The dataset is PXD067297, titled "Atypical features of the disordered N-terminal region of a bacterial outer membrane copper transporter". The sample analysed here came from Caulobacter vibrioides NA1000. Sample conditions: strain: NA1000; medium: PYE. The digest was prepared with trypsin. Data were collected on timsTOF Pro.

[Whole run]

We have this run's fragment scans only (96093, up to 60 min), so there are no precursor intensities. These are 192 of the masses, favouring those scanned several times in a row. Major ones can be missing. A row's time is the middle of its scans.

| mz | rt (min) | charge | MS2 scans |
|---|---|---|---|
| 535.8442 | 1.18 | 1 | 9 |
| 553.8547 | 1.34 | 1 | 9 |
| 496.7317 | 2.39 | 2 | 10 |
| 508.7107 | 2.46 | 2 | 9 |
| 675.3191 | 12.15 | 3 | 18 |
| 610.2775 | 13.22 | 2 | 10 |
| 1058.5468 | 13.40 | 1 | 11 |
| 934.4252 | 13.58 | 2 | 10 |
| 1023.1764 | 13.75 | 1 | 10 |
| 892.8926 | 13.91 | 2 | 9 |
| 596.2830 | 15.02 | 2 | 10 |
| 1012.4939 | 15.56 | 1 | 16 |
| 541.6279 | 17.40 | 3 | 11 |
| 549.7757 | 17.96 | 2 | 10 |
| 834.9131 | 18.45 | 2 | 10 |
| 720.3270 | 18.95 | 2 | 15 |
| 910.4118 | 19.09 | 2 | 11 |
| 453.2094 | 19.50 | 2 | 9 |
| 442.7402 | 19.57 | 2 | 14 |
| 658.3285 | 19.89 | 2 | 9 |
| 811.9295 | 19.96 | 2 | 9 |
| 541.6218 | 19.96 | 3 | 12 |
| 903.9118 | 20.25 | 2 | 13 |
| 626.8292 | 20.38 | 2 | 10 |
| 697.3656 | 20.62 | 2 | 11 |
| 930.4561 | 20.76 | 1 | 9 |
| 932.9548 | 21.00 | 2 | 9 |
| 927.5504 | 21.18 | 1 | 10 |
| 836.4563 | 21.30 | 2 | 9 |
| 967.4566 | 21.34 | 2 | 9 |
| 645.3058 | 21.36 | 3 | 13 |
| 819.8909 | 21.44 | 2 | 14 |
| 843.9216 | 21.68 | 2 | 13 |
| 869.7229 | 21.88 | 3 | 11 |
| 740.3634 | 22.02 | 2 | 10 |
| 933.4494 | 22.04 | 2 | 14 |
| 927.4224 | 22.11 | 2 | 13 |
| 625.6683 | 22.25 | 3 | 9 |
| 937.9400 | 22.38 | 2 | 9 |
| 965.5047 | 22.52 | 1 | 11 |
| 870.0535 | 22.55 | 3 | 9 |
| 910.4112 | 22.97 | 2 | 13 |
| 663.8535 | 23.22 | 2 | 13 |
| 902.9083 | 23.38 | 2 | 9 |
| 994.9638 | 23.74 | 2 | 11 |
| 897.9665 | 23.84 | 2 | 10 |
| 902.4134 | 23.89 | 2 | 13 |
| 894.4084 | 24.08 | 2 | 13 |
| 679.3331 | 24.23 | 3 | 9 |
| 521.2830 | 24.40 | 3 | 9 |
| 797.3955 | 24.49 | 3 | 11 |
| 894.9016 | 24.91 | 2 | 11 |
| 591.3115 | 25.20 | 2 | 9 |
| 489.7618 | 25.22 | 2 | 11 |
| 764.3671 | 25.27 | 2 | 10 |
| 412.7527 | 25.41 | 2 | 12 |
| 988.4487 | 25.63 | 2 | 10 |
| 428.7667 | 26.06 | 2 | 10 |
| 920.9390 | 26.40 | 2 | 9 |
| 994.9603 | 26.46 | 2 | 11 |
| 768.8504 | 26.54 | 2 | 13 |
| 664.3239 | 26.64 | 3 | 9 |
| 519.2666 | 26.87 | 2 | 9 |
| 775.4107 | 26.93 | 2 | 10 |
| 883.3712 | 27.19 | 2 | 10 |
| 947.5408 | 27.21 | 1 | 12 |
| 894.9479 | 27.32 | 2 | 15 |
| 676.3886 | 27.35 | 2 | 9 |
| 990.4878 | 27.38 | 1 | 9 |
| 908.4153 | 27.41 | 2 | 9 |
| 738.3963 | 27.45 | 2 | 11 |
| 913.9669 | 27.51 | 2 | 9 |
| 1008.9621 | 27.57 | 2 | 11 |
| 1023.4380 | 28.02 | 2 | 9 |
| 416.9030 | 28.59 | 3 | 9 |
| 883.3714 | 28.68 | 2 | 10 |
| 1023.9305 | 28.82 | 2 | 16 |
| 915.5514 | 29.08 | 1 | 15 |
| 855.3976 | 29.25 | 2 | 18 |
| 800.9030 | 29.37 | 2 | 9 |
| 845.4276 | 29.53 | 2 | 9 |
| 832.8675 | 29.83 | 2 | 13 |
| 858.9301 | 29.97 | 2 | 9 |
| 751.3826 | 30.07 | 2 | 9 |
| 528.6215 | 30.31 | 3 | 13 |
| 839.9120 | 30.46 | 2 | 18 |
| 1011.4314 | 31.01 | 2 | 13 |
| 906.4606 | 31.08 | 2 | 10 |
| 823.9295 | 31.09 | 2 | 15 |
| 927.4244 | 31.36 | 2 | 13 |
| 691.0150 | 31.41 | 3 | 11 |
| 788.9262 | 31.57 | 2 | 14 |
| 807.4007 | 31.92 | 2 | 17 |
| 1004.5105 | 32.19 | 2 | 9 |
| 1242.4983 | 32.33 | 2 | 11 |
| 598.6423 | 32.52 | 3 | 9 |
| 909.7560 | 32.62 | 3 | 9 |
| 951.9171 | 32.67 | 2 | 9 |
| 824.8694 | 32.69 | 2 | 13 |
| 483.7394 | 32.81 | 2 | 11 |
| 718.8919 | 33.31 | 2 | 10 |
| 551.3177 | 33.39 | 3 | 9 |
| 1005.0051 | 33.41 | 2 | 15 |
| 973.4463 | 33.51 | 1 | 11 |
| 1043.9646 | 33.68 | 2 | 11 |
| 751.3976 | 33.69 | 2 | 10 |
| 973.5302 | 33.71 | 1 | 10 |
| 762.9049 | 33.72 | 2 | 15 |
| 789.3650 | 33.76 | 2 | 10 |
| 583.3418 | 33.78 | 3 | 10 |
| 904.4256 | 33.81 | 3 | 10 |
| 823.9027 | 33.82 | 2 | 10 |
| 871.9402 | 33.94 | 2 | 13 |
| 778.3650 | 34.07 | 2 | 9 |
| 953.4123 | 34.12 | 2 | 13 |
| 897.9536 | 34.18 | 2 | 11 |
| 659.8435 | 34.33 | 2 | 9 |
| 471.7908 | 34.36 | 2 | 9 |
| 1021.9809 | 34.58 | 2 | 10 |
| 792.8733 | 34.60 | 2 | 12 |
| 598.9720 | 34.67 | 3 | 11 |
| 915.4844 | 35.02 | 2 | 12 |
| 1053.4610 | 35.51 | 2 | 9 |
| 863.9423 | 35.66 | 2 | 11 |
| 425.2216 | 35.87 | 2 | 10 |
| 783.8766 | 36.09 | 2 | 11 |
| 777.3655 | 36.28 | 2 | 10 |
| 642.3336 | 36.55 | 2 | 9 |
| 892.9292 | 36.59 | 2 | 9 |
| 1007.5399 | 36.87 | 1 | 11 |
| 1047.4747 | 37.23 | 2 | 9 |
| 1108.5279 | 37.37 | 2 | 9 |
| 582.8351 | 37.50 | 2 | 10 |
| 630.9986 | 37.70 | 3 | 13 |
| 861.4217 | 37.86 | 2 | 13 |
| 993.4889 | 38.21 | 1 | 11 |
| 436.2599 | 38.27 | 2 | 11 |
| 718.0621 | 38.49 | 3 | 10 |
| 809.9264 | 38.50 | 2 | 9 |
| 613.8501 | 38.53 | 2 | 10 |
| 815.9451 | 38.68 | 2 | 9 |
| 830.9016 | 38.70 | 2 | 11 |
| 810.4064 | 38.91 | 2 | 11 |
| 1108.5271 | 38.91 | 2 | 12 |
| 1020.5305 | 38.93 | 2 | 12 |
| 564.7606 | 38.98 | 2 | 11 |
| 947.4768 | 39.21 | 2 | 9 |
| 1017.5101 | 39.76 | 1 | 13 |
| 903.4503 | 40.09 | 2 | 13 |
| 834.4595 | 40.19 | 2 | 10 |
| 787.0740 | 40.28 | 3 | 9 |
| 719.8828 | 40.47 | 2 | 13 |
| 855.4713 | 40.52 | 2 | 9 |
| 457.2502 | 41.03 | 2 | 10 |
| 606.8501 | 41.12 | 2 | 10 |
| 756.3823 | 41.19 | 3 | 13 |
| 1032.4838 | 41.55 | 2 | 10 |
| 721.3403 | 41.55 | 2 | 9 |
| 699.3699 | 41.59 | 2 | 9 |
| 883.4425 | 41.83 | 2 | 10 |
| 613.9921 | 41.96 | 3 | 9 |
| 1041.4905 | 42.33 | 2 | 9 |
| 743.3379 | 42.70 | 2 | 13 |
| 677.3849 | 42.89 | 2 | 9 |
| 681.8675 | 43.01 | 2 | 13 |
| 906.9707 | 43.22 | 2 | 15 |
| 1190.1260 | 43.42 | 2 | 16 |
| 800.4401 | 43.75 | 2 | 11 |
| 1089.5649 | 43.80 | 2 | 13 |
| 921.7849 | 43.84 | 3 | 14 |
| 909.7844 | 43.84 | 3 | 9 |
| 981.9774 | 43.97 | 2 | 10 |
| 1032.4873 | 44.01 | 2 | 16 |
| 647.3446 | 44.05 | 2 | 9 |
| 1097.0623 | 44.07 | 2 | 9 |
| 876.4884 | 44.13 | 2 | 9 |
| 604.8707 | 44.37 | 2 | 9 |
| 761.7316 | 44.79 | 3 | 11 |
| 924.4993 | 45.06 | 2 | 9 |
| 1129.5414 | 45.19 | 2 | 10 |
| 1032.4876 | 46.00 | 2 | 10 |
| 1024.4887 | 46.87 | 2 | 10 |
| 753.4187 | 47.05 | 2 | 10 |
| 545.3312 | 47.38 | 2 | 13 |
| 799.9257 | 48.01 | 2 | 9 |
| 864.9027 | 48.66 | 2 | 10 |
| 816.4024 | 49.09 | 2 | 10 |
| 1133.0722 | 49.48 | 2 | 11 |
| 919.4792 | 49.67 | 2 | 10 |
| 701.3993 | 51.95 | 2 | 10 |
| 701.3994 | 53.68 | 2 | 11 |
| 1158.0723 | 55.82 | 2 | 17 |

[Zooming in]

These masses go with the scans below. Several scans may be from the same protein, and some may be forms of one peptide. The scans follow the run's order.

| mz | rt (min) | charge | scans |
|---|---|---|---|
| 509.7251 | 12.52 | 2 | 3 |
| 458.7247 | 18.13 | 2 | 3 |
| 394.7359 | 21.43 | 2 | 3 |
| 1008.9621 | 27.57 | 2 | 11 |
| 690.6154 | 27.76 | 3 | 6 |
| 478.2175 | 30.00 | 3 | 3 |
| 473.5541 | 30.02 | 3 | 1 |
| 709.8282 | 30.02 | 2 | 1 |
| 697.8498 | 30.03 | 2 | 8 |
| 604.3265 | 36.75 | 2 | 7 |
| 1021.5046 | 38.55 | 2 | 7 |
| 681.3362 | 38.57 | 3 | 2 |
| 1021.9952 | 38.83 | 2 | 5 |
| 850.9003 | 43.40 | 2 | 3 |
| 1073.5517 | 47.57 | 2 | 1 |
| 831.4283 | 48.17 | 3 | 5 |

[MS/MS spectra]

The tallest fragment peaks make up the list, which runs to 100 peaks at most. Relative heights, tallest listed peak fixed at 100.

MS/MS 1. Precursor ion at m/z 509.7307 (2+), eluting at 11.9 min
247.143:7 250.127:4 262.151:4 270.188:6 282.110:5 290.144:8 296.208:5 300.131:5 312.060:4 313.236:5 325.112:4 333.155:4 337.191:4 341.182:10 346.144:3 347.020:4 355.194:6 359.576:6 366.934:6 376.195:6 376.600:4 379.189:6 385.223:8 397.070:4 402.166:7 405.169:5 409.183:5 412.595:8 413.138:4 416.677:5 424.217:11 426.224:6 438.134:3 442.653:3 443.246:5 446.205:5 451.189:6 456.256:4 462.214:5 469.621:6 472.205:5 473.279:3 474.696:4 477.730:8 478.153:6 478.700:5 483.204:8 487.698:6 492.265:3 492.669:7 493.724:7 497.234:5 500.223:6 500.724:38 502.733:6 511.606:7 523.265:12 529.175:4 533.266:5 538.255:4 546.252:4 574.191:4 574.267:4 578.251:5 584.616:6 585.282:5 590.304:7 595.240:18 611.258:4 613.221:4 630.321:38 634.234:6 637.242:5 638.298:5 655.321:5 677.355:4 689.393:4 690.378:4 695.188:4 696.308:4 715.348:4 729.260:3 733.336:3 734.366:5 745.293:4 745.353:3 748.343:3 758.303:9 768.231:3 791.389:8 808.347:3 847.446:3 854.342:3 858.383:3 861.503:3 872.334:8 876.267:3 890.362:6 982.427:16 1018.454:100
Rank 1: RLDADYGGK with an aluminium ion in place of three protons (+23.958 Da); the site is not settled (0.60)
Identified fragments: 1018.45 precursor+, 500.72 precursor-H2O++, 595.24 b5+, 424.22 y4+, 758.30 b6+, 385.22 b3+, 872.33 b8+, 634.23 y6+, 270.19 b2+, 282.11 y5++, 456.26 b4+, 854.34 b8-H2O+

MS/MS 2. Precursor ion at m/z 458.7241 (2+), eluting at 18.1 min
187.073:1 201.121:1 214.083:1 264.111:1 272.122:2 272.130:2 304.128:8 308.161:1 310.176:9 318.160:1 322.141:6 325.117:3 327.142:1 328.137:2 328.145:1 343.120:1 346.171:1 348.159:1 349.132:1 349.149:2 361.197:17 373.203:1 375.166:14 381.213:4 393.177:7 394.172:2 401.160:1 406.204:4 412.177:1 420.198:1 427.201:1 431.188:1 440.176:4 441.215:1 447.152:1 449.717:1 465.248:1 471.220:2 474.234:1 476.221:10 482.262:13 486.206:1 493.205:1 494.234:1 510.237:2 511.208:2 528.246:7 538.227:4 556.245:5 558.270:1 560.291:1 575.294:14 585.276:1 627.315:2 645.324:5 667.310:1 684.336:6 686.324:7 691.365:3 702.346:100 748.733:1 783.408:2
Rank 1: DVGYTAYK (0.99)
Identified fragments: 702.35 y6+, 482.26 y4+, 310.18 y2+, 304.13 internal GYT-H2O, 393.18 internal GYTA, 684.34 y6-H2O+, 322.14 internal GYT, 645.32 y5+, 381.21 y3+, 627.32 y5-H2O+, 272.12 b3+, 783.41 y7-H2O+, 449.72 precursor-H2O++

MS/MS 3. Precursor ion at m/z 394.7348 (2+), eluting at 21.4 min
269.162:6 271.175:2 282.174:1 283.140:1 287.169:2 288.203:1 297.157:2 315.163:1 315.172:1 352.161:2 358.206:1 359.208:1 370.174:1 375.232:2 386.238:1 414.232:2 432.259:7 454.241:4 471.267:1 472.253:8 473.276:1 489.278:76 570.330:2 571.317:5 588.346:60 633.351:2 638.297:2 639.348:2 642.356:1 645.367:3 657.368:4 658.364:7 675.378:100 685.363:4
Rank 1: ISVGGSLR (0.99)
Identified fragments: 675.38 y7+, 489.28 y5+, 588.35 y6+, 472.25 y5-NH3+, 432.26 y4+, 571.32 y6-NH3+, 657.37 y7-H2O+, 271.18 y2-NH3+, 375.23 y3+, 414.23 b5+, 570.33 y6-H2O+, 471.27 y5-H2O+, 358.21 y3-NH3+, 386.24 a5+, 288.20 y2+

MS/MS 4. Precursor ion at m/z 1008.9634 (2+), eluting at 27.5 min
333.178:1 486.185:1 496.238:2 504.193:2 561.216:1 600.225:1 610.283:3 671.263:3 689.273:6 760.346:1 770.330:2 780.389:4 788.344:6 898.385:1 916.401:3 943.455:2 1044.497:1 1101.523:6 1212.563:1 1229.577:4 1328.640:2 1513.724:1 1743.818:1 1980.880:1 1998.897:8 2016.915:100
Rank 1: TGDTEGGAVQGTYGLNYGEK (0.99)
Identified fragments: 2016.92 precursor+, 788.34 b9+, 689.27 b8+, 1101.52 y10+, 1229.58 y11+, 780.39 y7+, 916.40 b10+, 610.28 y5+, 671.26 b8-H2O+, 943.46 y8+, 504.19 b5+, 496.24 y4+, 1328.64 y12+, 770.33 b9-H2O+, 333.18 y3+, 1743.82 y17+, 561.22 b6+, 1044.50 y9+, 898.39 b10-H2O+, 1212.56 y11-NH3+, 1513.72 y15+, 760.35 a9+, 486.19 b5-H2O+, 600.23 b7-H2O+

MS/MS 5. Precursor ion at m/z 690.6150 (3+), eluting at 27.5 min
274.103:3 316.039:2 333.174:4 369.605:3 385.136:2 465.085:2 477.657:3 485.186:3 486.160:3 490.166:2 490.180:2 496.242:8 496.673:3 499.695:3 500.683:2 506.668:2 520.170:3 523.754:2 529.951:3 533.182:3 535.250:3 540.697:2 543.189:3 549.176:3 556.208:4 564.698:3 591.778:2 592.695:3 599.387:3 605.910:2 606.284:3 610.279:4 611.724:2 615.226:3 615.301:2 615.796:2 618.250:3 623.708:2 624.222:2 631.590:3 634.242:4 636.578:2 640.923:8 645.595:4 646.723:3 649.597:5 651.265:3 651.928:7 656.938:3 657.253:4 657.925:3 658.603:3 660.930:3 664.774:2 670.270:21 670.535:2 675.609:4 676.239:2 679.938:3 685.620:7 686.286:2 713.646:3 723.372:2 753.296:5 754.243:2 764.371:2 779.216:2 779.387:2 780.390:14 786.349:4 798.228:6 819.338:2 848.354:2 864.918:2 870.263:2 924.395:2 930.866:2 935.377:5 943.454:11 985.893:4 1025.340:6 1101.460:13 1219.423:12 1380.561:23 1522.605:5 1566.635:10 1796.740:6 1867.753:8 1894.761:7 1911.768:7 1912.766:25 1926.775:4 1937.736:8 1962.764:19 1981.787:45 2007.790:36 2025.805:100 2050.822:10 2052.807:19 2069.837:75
Rank 1: TGDTEGGAVQGTYGLNYGEK with an iron(III) ion in place of three protons (+52.911 Da) (unlocalised) (0.40)
Identified fragments: 2069.84 precursor+, 780.39 y7+, 943.45 y8+, 496.24 y4+, 1894.76 y18-NH3+, 1911.77 y18+, 1796.74 y17+, 333.17 y3+, 610.28 y5+, 274.10 b3+, 606.28 y11-H2O++, 615.30 y11++, 723.37 y6+, 848.35 y16++

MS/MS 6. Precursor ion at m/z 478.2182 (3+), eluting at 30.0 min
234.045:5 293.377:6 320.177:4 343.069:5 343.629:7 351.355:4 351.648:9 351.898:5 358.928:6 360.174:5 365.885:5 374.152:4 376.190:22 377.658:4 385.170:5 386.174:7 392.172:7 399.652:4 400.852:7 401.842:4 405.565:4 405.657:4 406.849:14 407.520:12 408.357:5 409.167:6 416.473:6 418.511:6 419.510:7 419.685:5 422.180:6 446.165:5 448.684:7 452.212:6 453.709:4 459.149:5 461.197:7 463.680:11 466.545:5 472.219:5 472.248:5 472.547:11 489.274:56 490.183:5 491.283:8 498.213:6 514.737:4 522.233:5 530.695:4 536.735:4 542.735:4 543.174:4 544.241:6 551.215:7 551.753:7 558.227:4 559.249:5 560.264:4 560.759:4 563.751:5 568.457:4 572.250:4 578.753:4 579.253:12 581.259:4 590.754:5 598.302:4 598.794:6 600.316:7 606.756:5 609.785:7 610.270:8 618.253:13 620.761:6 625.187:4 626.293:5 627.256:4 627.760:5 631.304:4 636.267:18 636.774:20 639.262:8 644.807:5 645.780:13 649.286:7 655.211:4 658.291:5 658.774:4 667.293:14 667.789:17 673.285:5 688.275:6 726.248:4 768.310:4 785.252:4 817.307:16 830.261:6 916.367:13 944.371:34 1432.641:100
Rank 1: no confident match

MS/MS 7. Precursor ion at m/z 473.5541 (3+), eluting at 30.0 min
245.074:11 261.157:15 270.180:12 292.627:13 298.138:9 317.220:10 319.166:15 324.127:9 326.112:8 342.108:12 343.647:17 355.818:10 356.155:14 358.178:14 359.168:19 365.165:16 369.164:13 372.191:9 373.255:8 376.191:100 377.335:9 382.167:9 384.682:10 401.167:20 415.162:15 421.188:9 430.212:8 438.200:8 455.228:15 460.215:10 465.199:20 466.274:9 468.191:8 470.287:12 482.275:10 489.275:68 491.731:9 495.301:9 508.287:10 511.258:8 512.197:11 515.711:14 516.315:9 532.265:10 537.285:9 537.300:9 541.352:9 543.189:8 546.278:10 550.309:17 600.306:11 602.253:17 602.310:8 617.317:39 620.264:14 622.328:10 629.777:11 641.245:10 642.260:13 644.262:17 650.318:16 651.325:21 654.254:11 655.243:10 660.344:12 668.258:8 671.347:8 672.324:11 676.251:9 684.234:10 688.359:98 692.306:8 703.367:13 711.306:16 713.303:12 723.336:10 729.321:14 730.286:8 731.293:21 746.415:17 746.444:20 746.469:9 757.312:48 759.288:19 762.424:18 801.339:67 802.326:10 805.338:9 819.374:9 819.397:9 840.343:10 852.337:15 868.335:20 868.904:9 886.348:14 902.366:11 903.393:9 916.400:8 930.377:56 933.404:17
Rank 1: VDGTLYGAELGGSR with an aluminium ion in place of three protons (+23.958 Da) (unlocalised) (0.40)
Identified fragments: 376.19 y4+, 489.28 y5+, 801.34 b8+, 930.38 b9+, 359.17 y4-NH3+, 319.17 y3+, 455.23 y9++, 358.18 y4-H2O+, 672.32 y7-NH3+, 600.31 y6-H2O+, 671.35 y7-H2O+, 730.29 b7+

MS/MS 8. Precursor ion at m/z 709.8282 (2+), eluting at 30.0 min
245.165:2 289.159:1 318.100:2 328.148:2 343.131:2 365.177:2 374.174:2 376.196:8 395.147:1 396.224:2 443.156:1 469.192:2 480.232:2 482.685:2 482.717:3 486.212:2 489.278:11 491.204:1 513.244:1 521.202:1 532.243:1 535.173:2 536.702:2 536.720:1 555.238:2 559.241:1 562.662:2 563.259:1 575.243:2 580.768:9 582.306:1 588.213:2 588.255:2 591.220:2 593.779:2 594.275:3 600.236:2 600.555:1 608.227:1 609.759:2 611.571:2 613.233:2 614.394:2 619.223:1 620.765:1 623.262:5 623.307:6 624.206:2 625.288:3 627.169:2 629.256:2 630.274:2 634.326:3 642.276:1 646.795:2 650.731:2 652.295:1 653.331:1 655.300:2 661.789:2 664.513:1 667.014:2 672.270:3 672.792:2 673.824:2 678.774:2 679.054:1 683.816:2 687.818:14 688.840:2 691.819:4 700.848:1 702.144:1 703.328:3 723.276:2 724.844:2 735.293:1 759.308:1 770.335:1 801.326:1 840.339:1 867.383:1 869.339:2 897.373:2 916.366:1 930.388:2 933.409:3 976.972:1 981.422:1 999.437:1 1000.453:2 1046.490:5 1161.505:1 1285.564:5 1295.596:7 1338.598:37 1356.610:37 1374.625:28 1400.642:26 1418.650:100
Rank 1: VDGTLYGAELGGSR + an aluminium ion in place of three protons (+23.958 Da) (site open) (0.40)
Identified fragments: 1418.65 precursor+, 489.28 y5+, 376.20 y4+, 1046.49 y10+, 594.28 y12-NH3++, 933.41 y9+, 593.78 y12-H2O++, 930.39 b9+, 770.34 y8+, 916.37 y9-NH3+, 642.28 y6+

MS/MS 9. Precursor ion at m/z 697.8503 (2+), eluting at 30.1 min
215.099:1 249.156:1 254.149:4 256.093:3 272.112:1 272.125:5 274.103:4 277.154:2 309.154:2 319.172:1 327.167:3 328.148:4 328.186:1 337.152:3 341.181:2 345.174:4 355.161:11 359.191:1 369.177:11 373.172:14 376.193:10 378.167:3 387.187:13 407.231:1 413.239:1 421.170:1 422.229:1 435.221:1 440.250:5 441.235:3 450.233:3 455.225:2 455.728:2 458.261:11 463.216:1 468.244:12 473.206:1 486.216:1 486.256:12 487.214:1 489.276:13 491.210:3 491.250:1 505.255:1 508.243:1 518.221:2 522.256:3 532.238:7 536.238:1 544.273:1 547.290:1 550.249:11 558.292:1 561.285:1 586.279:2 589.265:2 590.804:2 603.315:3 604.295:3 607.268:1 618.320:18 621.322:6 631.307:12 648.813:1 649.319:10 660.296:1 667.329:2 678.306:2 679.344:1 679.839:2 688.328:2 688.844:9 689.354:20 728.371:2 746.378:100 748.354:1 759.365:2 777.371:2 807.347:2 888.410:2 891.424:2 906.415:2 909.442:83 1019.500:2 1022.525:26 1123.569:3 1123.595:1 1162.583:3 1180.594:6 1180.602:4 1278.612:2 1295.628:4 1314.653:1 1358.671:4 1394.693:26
Rank 1: VDGTLYGAELGGSR (0.99)
Identified fragments: 746.38 y8+, 909.44 y9+, 1022.53 y10+, 1394.69 precursor+, 689.35 y7+, 618.32 y6+, 373.17 b4+, 387.19 internal DGTL, 489.28 y5+, 631.31 b6-H2O+, 486.26 b5+, 468.24 b5-H2O+, 355.16 b4-H2O+, 458.26 a5+, 376.19 y4+, 649.32 b6+, 688.84 precursor-H2O++, 621.32 a6+, 1180.59 y12+, 272.13 b3+, 274.10 internal DGT, 345.17 a4+, 1295.63 y13+, 1123.57 y11+, 256.09 internal DGT-H2O, 1162.58 y12-H2O+, 728.37 y8-H2O+, 759.37 b8-H2O+, 590.80 y12++, 688.33 b7-H2O+, 888.41 b9-H2O+, 891.42 y9-H2O+, 777.37 b8+, 277.15 internal LY, 455.23 y9++, 906.42 b9+, 1019.50 b10+, 319.17 y3+, 421.17 internal YGAE, 435.22 internal GTLY, 215.10 b2+

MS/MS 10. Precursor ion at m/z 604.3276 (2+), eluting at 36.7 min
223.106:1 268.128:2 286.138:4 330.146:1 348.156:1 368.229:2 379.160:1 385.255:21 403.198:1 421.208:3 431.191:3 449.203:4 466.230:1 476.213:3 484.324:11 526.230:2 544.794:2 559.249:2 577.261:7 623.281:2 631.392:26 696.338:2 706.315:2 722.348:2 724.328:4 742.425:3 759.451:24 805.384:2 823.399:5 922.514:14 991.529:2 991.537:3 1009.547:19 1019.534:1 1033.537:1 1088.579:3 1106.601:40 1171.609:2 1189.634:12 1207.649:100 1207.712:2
Rank 1: TPSYQFVPIR (0.99)
Identified fragments: 1207.65 precursor+, 1106.60 y9+, 631.39 y5+, 759.45 y6+, 385.26 y3+, 1009.55 y8+, 922.51 y7+, 484.32 y4+, 577.26 b5+, 823.40 b7+, 286.14 b3+, 724.33 b6+, 449.20 b4+, 431.19 b4-H2O+, 991.54 y8-H2O+, 742.43 y6-NH3+, 1088.58 y9-H2O+, 421.21 a4+, 476.21 internal PSYQ, 368.23 y3-NH3+, 268.13 b3-H2O+, 526.23 internal SYQF, 623.28 internal PSYQF, 559.25 b5-H2O+, 722.35 internal PSYQFV, 544.79 y9-H2O++, 696.34 a6+, 805.38 b7-H2O+, 706.32 b6-H2O+, 330.15 internal PSY-H2O, 379.16 internal SYQ, 1033.54 b9+, 348.16 internal PSY

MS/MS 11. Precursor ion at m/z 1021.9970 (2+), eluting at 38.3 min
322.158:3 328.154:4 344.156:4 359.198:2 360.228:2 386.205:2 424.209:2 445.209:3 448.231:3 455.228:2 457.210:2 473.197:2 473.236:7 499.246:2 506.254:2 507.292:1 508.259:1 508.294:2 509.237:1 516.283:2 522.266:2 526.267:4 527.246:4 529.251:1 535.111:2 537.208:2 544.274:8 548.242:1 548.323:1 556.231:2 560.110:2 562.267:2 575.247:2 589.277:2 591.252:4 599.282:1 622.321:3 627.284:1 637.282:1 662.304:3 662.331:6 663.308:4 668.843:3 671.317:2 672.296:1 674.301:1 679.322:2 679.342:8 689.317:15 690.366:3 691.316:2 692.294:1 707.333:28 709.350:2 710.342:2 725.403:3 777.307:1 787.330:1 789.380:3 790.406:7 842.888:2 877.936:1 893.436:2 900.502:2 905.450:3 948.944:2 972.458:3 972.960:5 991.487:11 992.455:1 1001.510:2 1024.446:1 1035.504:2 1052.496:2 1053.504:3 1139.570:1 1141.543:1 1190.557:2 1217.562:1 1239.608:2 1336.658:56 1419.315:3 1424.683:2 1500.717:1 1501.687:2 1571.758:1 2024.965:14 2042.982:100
Rank 1: VTGTNAYPTFSNPAN[Deamidated]FNVK (0.95)
Identified fragments: 2042.98 precursor+, 1336.66 y12+, 707.33 b7+, 689.32 b7-H2O+, 991.49 y9+, 679.34 a7+, 544.27 b6+, 790.41 y7+, 473.24 b5+, 972.96 y18++ isotope, 344.16 internal GTNA, 527.25 b6-NH3+, 526.27 b6-H2O+, 905.45 b9+, 622.32 y5+, 668.84 y12++, 972.46 y18++, 893.44 y16++, 360.23 y3+, 842.89 y15++, 1239.61 y11+, 516.28 a6+, 455.23 b5-H2O+, 359.20 b4+, 1052.50 b10+, 509.24 internal YPTF, 507.29 y4+

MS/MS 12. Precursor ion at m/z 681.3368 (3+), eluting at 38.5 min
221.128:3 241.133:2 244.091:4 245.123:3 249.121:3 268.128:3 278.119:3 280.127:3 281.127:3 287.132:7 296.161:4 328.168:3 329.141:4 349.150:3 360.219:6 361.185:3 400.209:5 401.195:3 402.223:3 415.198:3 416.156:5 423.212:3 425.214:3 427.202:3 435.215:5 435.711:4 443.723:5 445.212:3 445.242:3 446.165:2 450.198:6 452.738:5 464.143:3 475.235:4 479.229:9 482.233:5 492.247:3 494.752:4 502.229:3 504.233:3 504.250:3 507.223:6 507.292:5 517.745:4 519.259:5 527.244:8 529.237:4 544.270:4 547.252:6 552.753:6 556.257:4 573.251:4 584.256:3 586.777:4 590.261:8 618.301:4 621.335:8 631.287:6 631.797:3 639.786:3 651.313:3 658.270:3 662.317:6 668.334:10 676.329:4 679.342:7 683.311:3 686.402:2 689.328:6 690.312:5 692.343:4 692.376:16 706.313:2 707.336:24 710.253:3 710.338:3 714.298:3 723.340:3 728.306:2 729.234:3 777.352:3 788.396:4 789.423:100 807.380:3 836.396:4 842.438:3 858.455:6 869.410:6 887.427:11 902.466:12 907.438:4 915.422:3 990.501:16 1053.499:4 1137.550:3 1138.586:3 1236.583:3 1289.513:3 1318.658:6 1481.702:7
Against scan 11, the neutral mass is about 0.99 Da lighter. The peaks in common include scan 11's b6+, b7+, y3+ and y4+. Shifted by that mass, divided by the ion's charge: scan 11's y5+ to 621.34, y7+ to 789.42, y9+ to 990.50, y12++ to 668.33.
Rank 1: VTGTNAYPTFSNPANFNVK (0.99)
Identified fragments: 789.42 y7+, 707.34 b7+, 990.50 y9+, 692.38 y6+, 887.43 b9-H2O+, 668.33 y12++, 621.34 y5+, 527.24 b6-NH3+, 1481.70 y13-NH3+, 679.34 a7+, 689.33 b7-H2O+, 450.20 internal TNAY, 1318.66 y12-NH3+, 547.25 internal PTFSN, 360.22 y3+, 690.31 b7-NH3+, 507.29 y4+, 443.72 y8-NH3++, 544.27 b6+, 361.19 internal FNV, 249.12 internal TF, 1137.55 y10+, 221.13 internal TF-CO, 349.15 internal NAY

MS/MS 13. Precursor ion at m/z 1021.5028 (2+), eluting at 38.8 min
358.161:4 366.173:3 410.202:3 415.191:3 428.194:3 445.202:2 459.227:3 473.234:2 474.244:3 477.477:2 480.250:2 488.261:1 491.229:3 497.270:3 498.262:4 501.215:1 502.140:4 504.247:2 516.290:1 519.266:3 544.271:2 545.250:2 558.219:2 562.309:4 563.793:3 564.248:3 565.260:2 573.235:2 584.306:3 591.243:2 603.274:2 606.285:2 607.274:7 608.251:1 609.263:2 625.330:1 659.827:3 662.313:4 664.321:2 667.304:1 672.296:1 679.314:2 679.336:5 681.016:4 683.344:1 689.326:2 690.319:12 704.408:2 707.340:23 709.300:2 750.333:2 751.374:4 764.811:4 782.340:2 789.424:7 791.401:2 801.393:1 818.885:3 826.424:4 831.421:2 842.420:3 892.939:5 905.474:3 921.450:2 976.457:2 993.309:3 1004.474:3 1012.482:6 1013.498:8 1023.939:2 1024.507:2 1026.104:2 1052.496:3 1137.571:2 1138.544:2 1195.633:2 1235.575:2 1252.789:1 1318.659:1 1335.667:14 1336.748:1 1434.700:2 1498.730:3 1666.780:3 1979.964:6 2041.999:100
Same neutral mass as scan 12, in a different charge state and at about the same time. Shared peaks include that scan's b6+, b7+, y7+ and y10+.
Rank 1: VTGTNAYPTFSNPANFNVK (0.99)
Identified fragments: 2042.00 precursor+, 707.34 b7+, 1335.67 y12+, 690.32 b7-NH3+, 789.42 y7+, 1012.48 precursor-H2O++, 679.34 a7+, 892.94 y16++, 1052.50 b10+, 659.83 y12-NH3++, 1498.73 y13+, 842.42 y15++, 1666.78 y15-NH3+, 544.27 b6+, 921.45 y17++, 1024.51 a10+, 689.33 b7-H2O+, 1137.57 y10+, 473.23 b5+, 1235.58 b12-H2O+, 1318.66 y12-NH3+

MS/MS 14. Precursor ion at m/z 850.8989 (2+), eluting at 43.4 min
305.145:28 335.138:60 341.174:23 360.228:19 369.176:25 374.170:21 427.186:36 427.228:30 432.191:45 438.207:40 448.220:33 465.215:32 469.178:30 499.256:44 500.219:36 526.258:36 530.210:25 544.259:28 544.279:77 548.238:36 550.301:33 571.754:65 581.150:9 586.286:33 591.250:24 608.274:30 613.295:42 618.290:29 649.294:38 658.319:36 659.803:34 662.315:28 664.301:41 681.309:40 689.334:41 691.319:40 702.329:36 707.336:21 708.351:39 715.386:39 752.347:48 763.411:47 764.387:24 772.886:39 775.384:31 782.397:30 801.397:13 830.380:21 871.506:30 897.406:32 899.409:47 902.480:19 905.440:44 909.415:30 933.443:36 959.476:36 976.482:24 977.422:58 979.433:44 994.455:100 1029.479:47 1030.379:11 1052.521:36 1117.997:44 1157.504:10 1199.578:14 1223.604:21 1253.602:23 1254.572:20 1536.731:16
Against scan 12, this peptide measures about 341.21 Da lighter. Recurring here: that scan's b6+ and b7+. Moved by the same mass: that scan's y7+ to 448.22 (y4+ here), y9+ to 649.29 (y6+ here).
Rank 1: VTGTNAYPTFSNPANF (0.85)
Identified fragments: 994.46 y9+, 544.28 b6+, 977.42 y9-NH3+, 905.44 b9+, 689.33 b7-H2O+, 649.29 y6+, 1052.52 b10+, 526.26 b6-H2O+, 448.22 y4+, 897.41 y8+, 1253.60 b12+, 374.17 internal TGTN, 707.34 b7+, 1157.50 y10+

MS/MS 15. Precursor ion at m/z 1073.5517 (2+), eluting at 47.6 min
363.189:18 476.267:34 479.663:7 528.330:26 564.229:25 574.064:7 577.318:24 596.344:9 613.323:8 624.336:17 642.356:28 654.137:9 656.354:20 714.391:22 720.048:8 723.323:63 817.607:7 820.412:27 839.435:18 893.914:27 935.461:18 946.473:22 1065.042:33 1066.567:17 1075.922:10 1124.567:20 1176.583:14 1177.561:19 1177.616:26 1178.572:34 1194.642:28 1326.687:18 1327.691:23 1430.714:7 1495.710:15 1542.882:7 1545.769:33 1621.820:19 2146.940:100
Rank 1: VASVGLDSQIELNGWTISEK (0.90)
Identified fragments: 476.27 y4+, 1065.04 precursor-NH3++, 1194.64 b12-H2O+, 642.36 b7+, 820.41 y7+, 577.32 y5+, 1327.69 b13+ isotope, 363.19 y3+, 839.44 b9-H2O+, 1326.69 b13+, 624.34 b7-H2O+, 1176.58 y10+

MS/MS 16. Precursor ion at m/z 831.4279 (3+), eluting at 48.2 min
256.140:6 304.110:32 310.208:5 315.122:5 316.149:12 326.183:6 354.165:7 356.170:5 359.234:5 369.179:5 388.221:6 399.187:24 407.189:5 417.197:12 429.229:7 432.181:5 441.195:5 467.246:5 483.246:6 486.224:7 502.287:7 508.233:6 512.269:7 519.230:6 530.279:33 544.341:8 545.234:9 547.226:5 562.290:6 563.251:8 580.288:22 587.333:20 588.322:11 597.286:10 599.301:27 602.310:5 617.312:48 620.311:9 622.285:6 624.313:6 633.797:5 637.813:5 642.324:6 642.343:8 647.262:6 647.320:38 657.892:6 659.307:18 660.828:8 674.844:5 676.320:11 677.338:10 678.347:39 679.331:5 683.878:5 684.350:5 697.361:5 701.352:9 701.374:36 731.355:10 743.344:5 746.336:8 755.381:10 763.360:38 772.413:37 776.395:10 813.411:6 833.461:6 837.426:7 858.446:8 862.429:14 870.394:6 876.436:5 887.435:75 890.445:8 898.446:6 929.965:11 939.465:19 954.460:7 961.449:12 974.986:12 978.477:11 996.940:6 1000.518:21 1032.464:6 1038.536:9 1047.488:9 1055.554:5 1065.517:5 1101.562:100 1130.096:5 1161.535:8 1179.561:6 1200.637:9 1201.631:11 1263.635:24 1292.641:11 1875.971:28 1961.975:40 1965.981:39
Rank 1: TDSLLSPYTSNIVTLDANNNIAR (0.99)
Identified fragments: 1101.56 y10+, 887.44 y8+, 617.31 b6+, 772.41 y7+, 701.37 y6+, 530.28 b5+, 304.11 b3+, 1875.97 y17+, 599.30 b6-H2O+, 399.19 b4-H2O+, 1000.52 y9+, 587.33 y5+, 316.15 internal DSL, 417.20 b4+, 978.48 b9+, 929.97 y17-NH3++, 1201.63 y11+ isotope, 1292.64 b12+, 755.38 y7-NH3+, 1038.54 y19++, 1200.64 y11+, 1047.49 b10-H2O+, 1161.54 b11-H2O+, 502.29 a5+, 512.27 b5-H2O+, 1179.56 b11+, 870.39 y8-NH3+, 1065.52 b10+, 684.35 y6-NH3+, 1130.10 y21-NH3++, 359.23 y3+

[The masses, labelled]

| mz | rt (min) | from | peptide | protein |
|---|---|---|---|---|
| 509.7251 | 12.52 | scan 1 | RLDADYGGK with an aluminium ion in place of three protons (+23.958 Da) (unlocalised) (uncertain) | TonB-dependent receptor (A0A0H3CB68), if the peptide is right |
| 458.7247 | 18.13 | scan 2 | DVGYTAYK | TonB-dependent receptor (A0A0H3CB68) |
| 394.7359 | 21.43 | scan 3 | ISVGGSLR | TonB-dependent receptor (A0A0H3CB68) |
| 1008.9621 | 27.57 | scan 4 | TGDTEGGAVQGTYGLNYGEK | TonB-dependent receptor (A0A0H3CB68) |
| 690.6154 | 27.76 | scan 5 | TGDTEGGAVQGTYGLNYGEK + an iron(III) ion in place of three protons (+52.911 Da) (site open) (only a guess) | TonB-dependent receptor (A0A0H3CB68), if the peptide is right |
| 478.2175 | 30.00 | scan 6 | not assigned | - |
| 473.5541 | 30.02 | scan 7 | VDGTLYGAELGGSR, carrying an aluminium ion in place of three protons (+23.958 Da) at an undetermined site (only a guess) | TonB-dependent receptor (A0A0H3CB68), if the peptide is right |
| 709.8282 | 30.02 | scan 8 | VDGTLYGAELGGSR + an aluminium ion in place of three protons (+23.958 Da) (site open) (only a guess) | TonB-dependent receptor (A0A0H3CB68), if the peptide is right |
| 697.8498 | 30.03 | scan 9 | VDGTLYGAELGGSR | TonB-dependent receptor (A0A0H3CB68) |
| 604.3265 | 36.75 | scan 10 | TPSYQFVPIR | TonB-dependent receptor (A0A0H3CB68) |
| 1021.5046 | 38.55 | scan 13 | VTGTNAYPTFSNPANFNVK | TonB-dependent receptor (A0A0H3CB68) |
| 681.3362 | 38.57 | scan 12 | VTGTNAYPTFSNPANFNVK | TonB-dependent receptor (A0A0H3CB68) |
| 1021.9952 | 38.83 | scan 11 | VTGTNAYPTFSNPAN[Deamidated]FNVK | TonB-dependent receptor (A0A0H3CB68) |
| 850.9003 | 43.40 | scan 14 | VTGTNAYPTFSNPANF | TonB-dependent receptor (A0A0H3CB68) |
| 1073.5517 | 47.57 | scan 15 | VASVGLDSQIELNGWTISEK | TonB-dependent receptor (A0A0H3CB68) |
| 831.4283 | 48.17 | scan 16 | TDSLLSPYTSNIVTLDANNNIAR | TonB-dependent receptor (A0A0H3CB68) |

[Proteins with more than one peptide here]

- Scans 2, 3, 4, 9, 10, 11, 12, 13, 14, 15 and 16: 9 peptides of TonB-dependent receptor (CCNA_03248, A0A0H3CB68). These scans cover residues 179-198, 228-235, 263-314, 325-344, 520-527 and 533-546 of its 837 residues. Scans 1, 5, 7 and 8 may belong here too.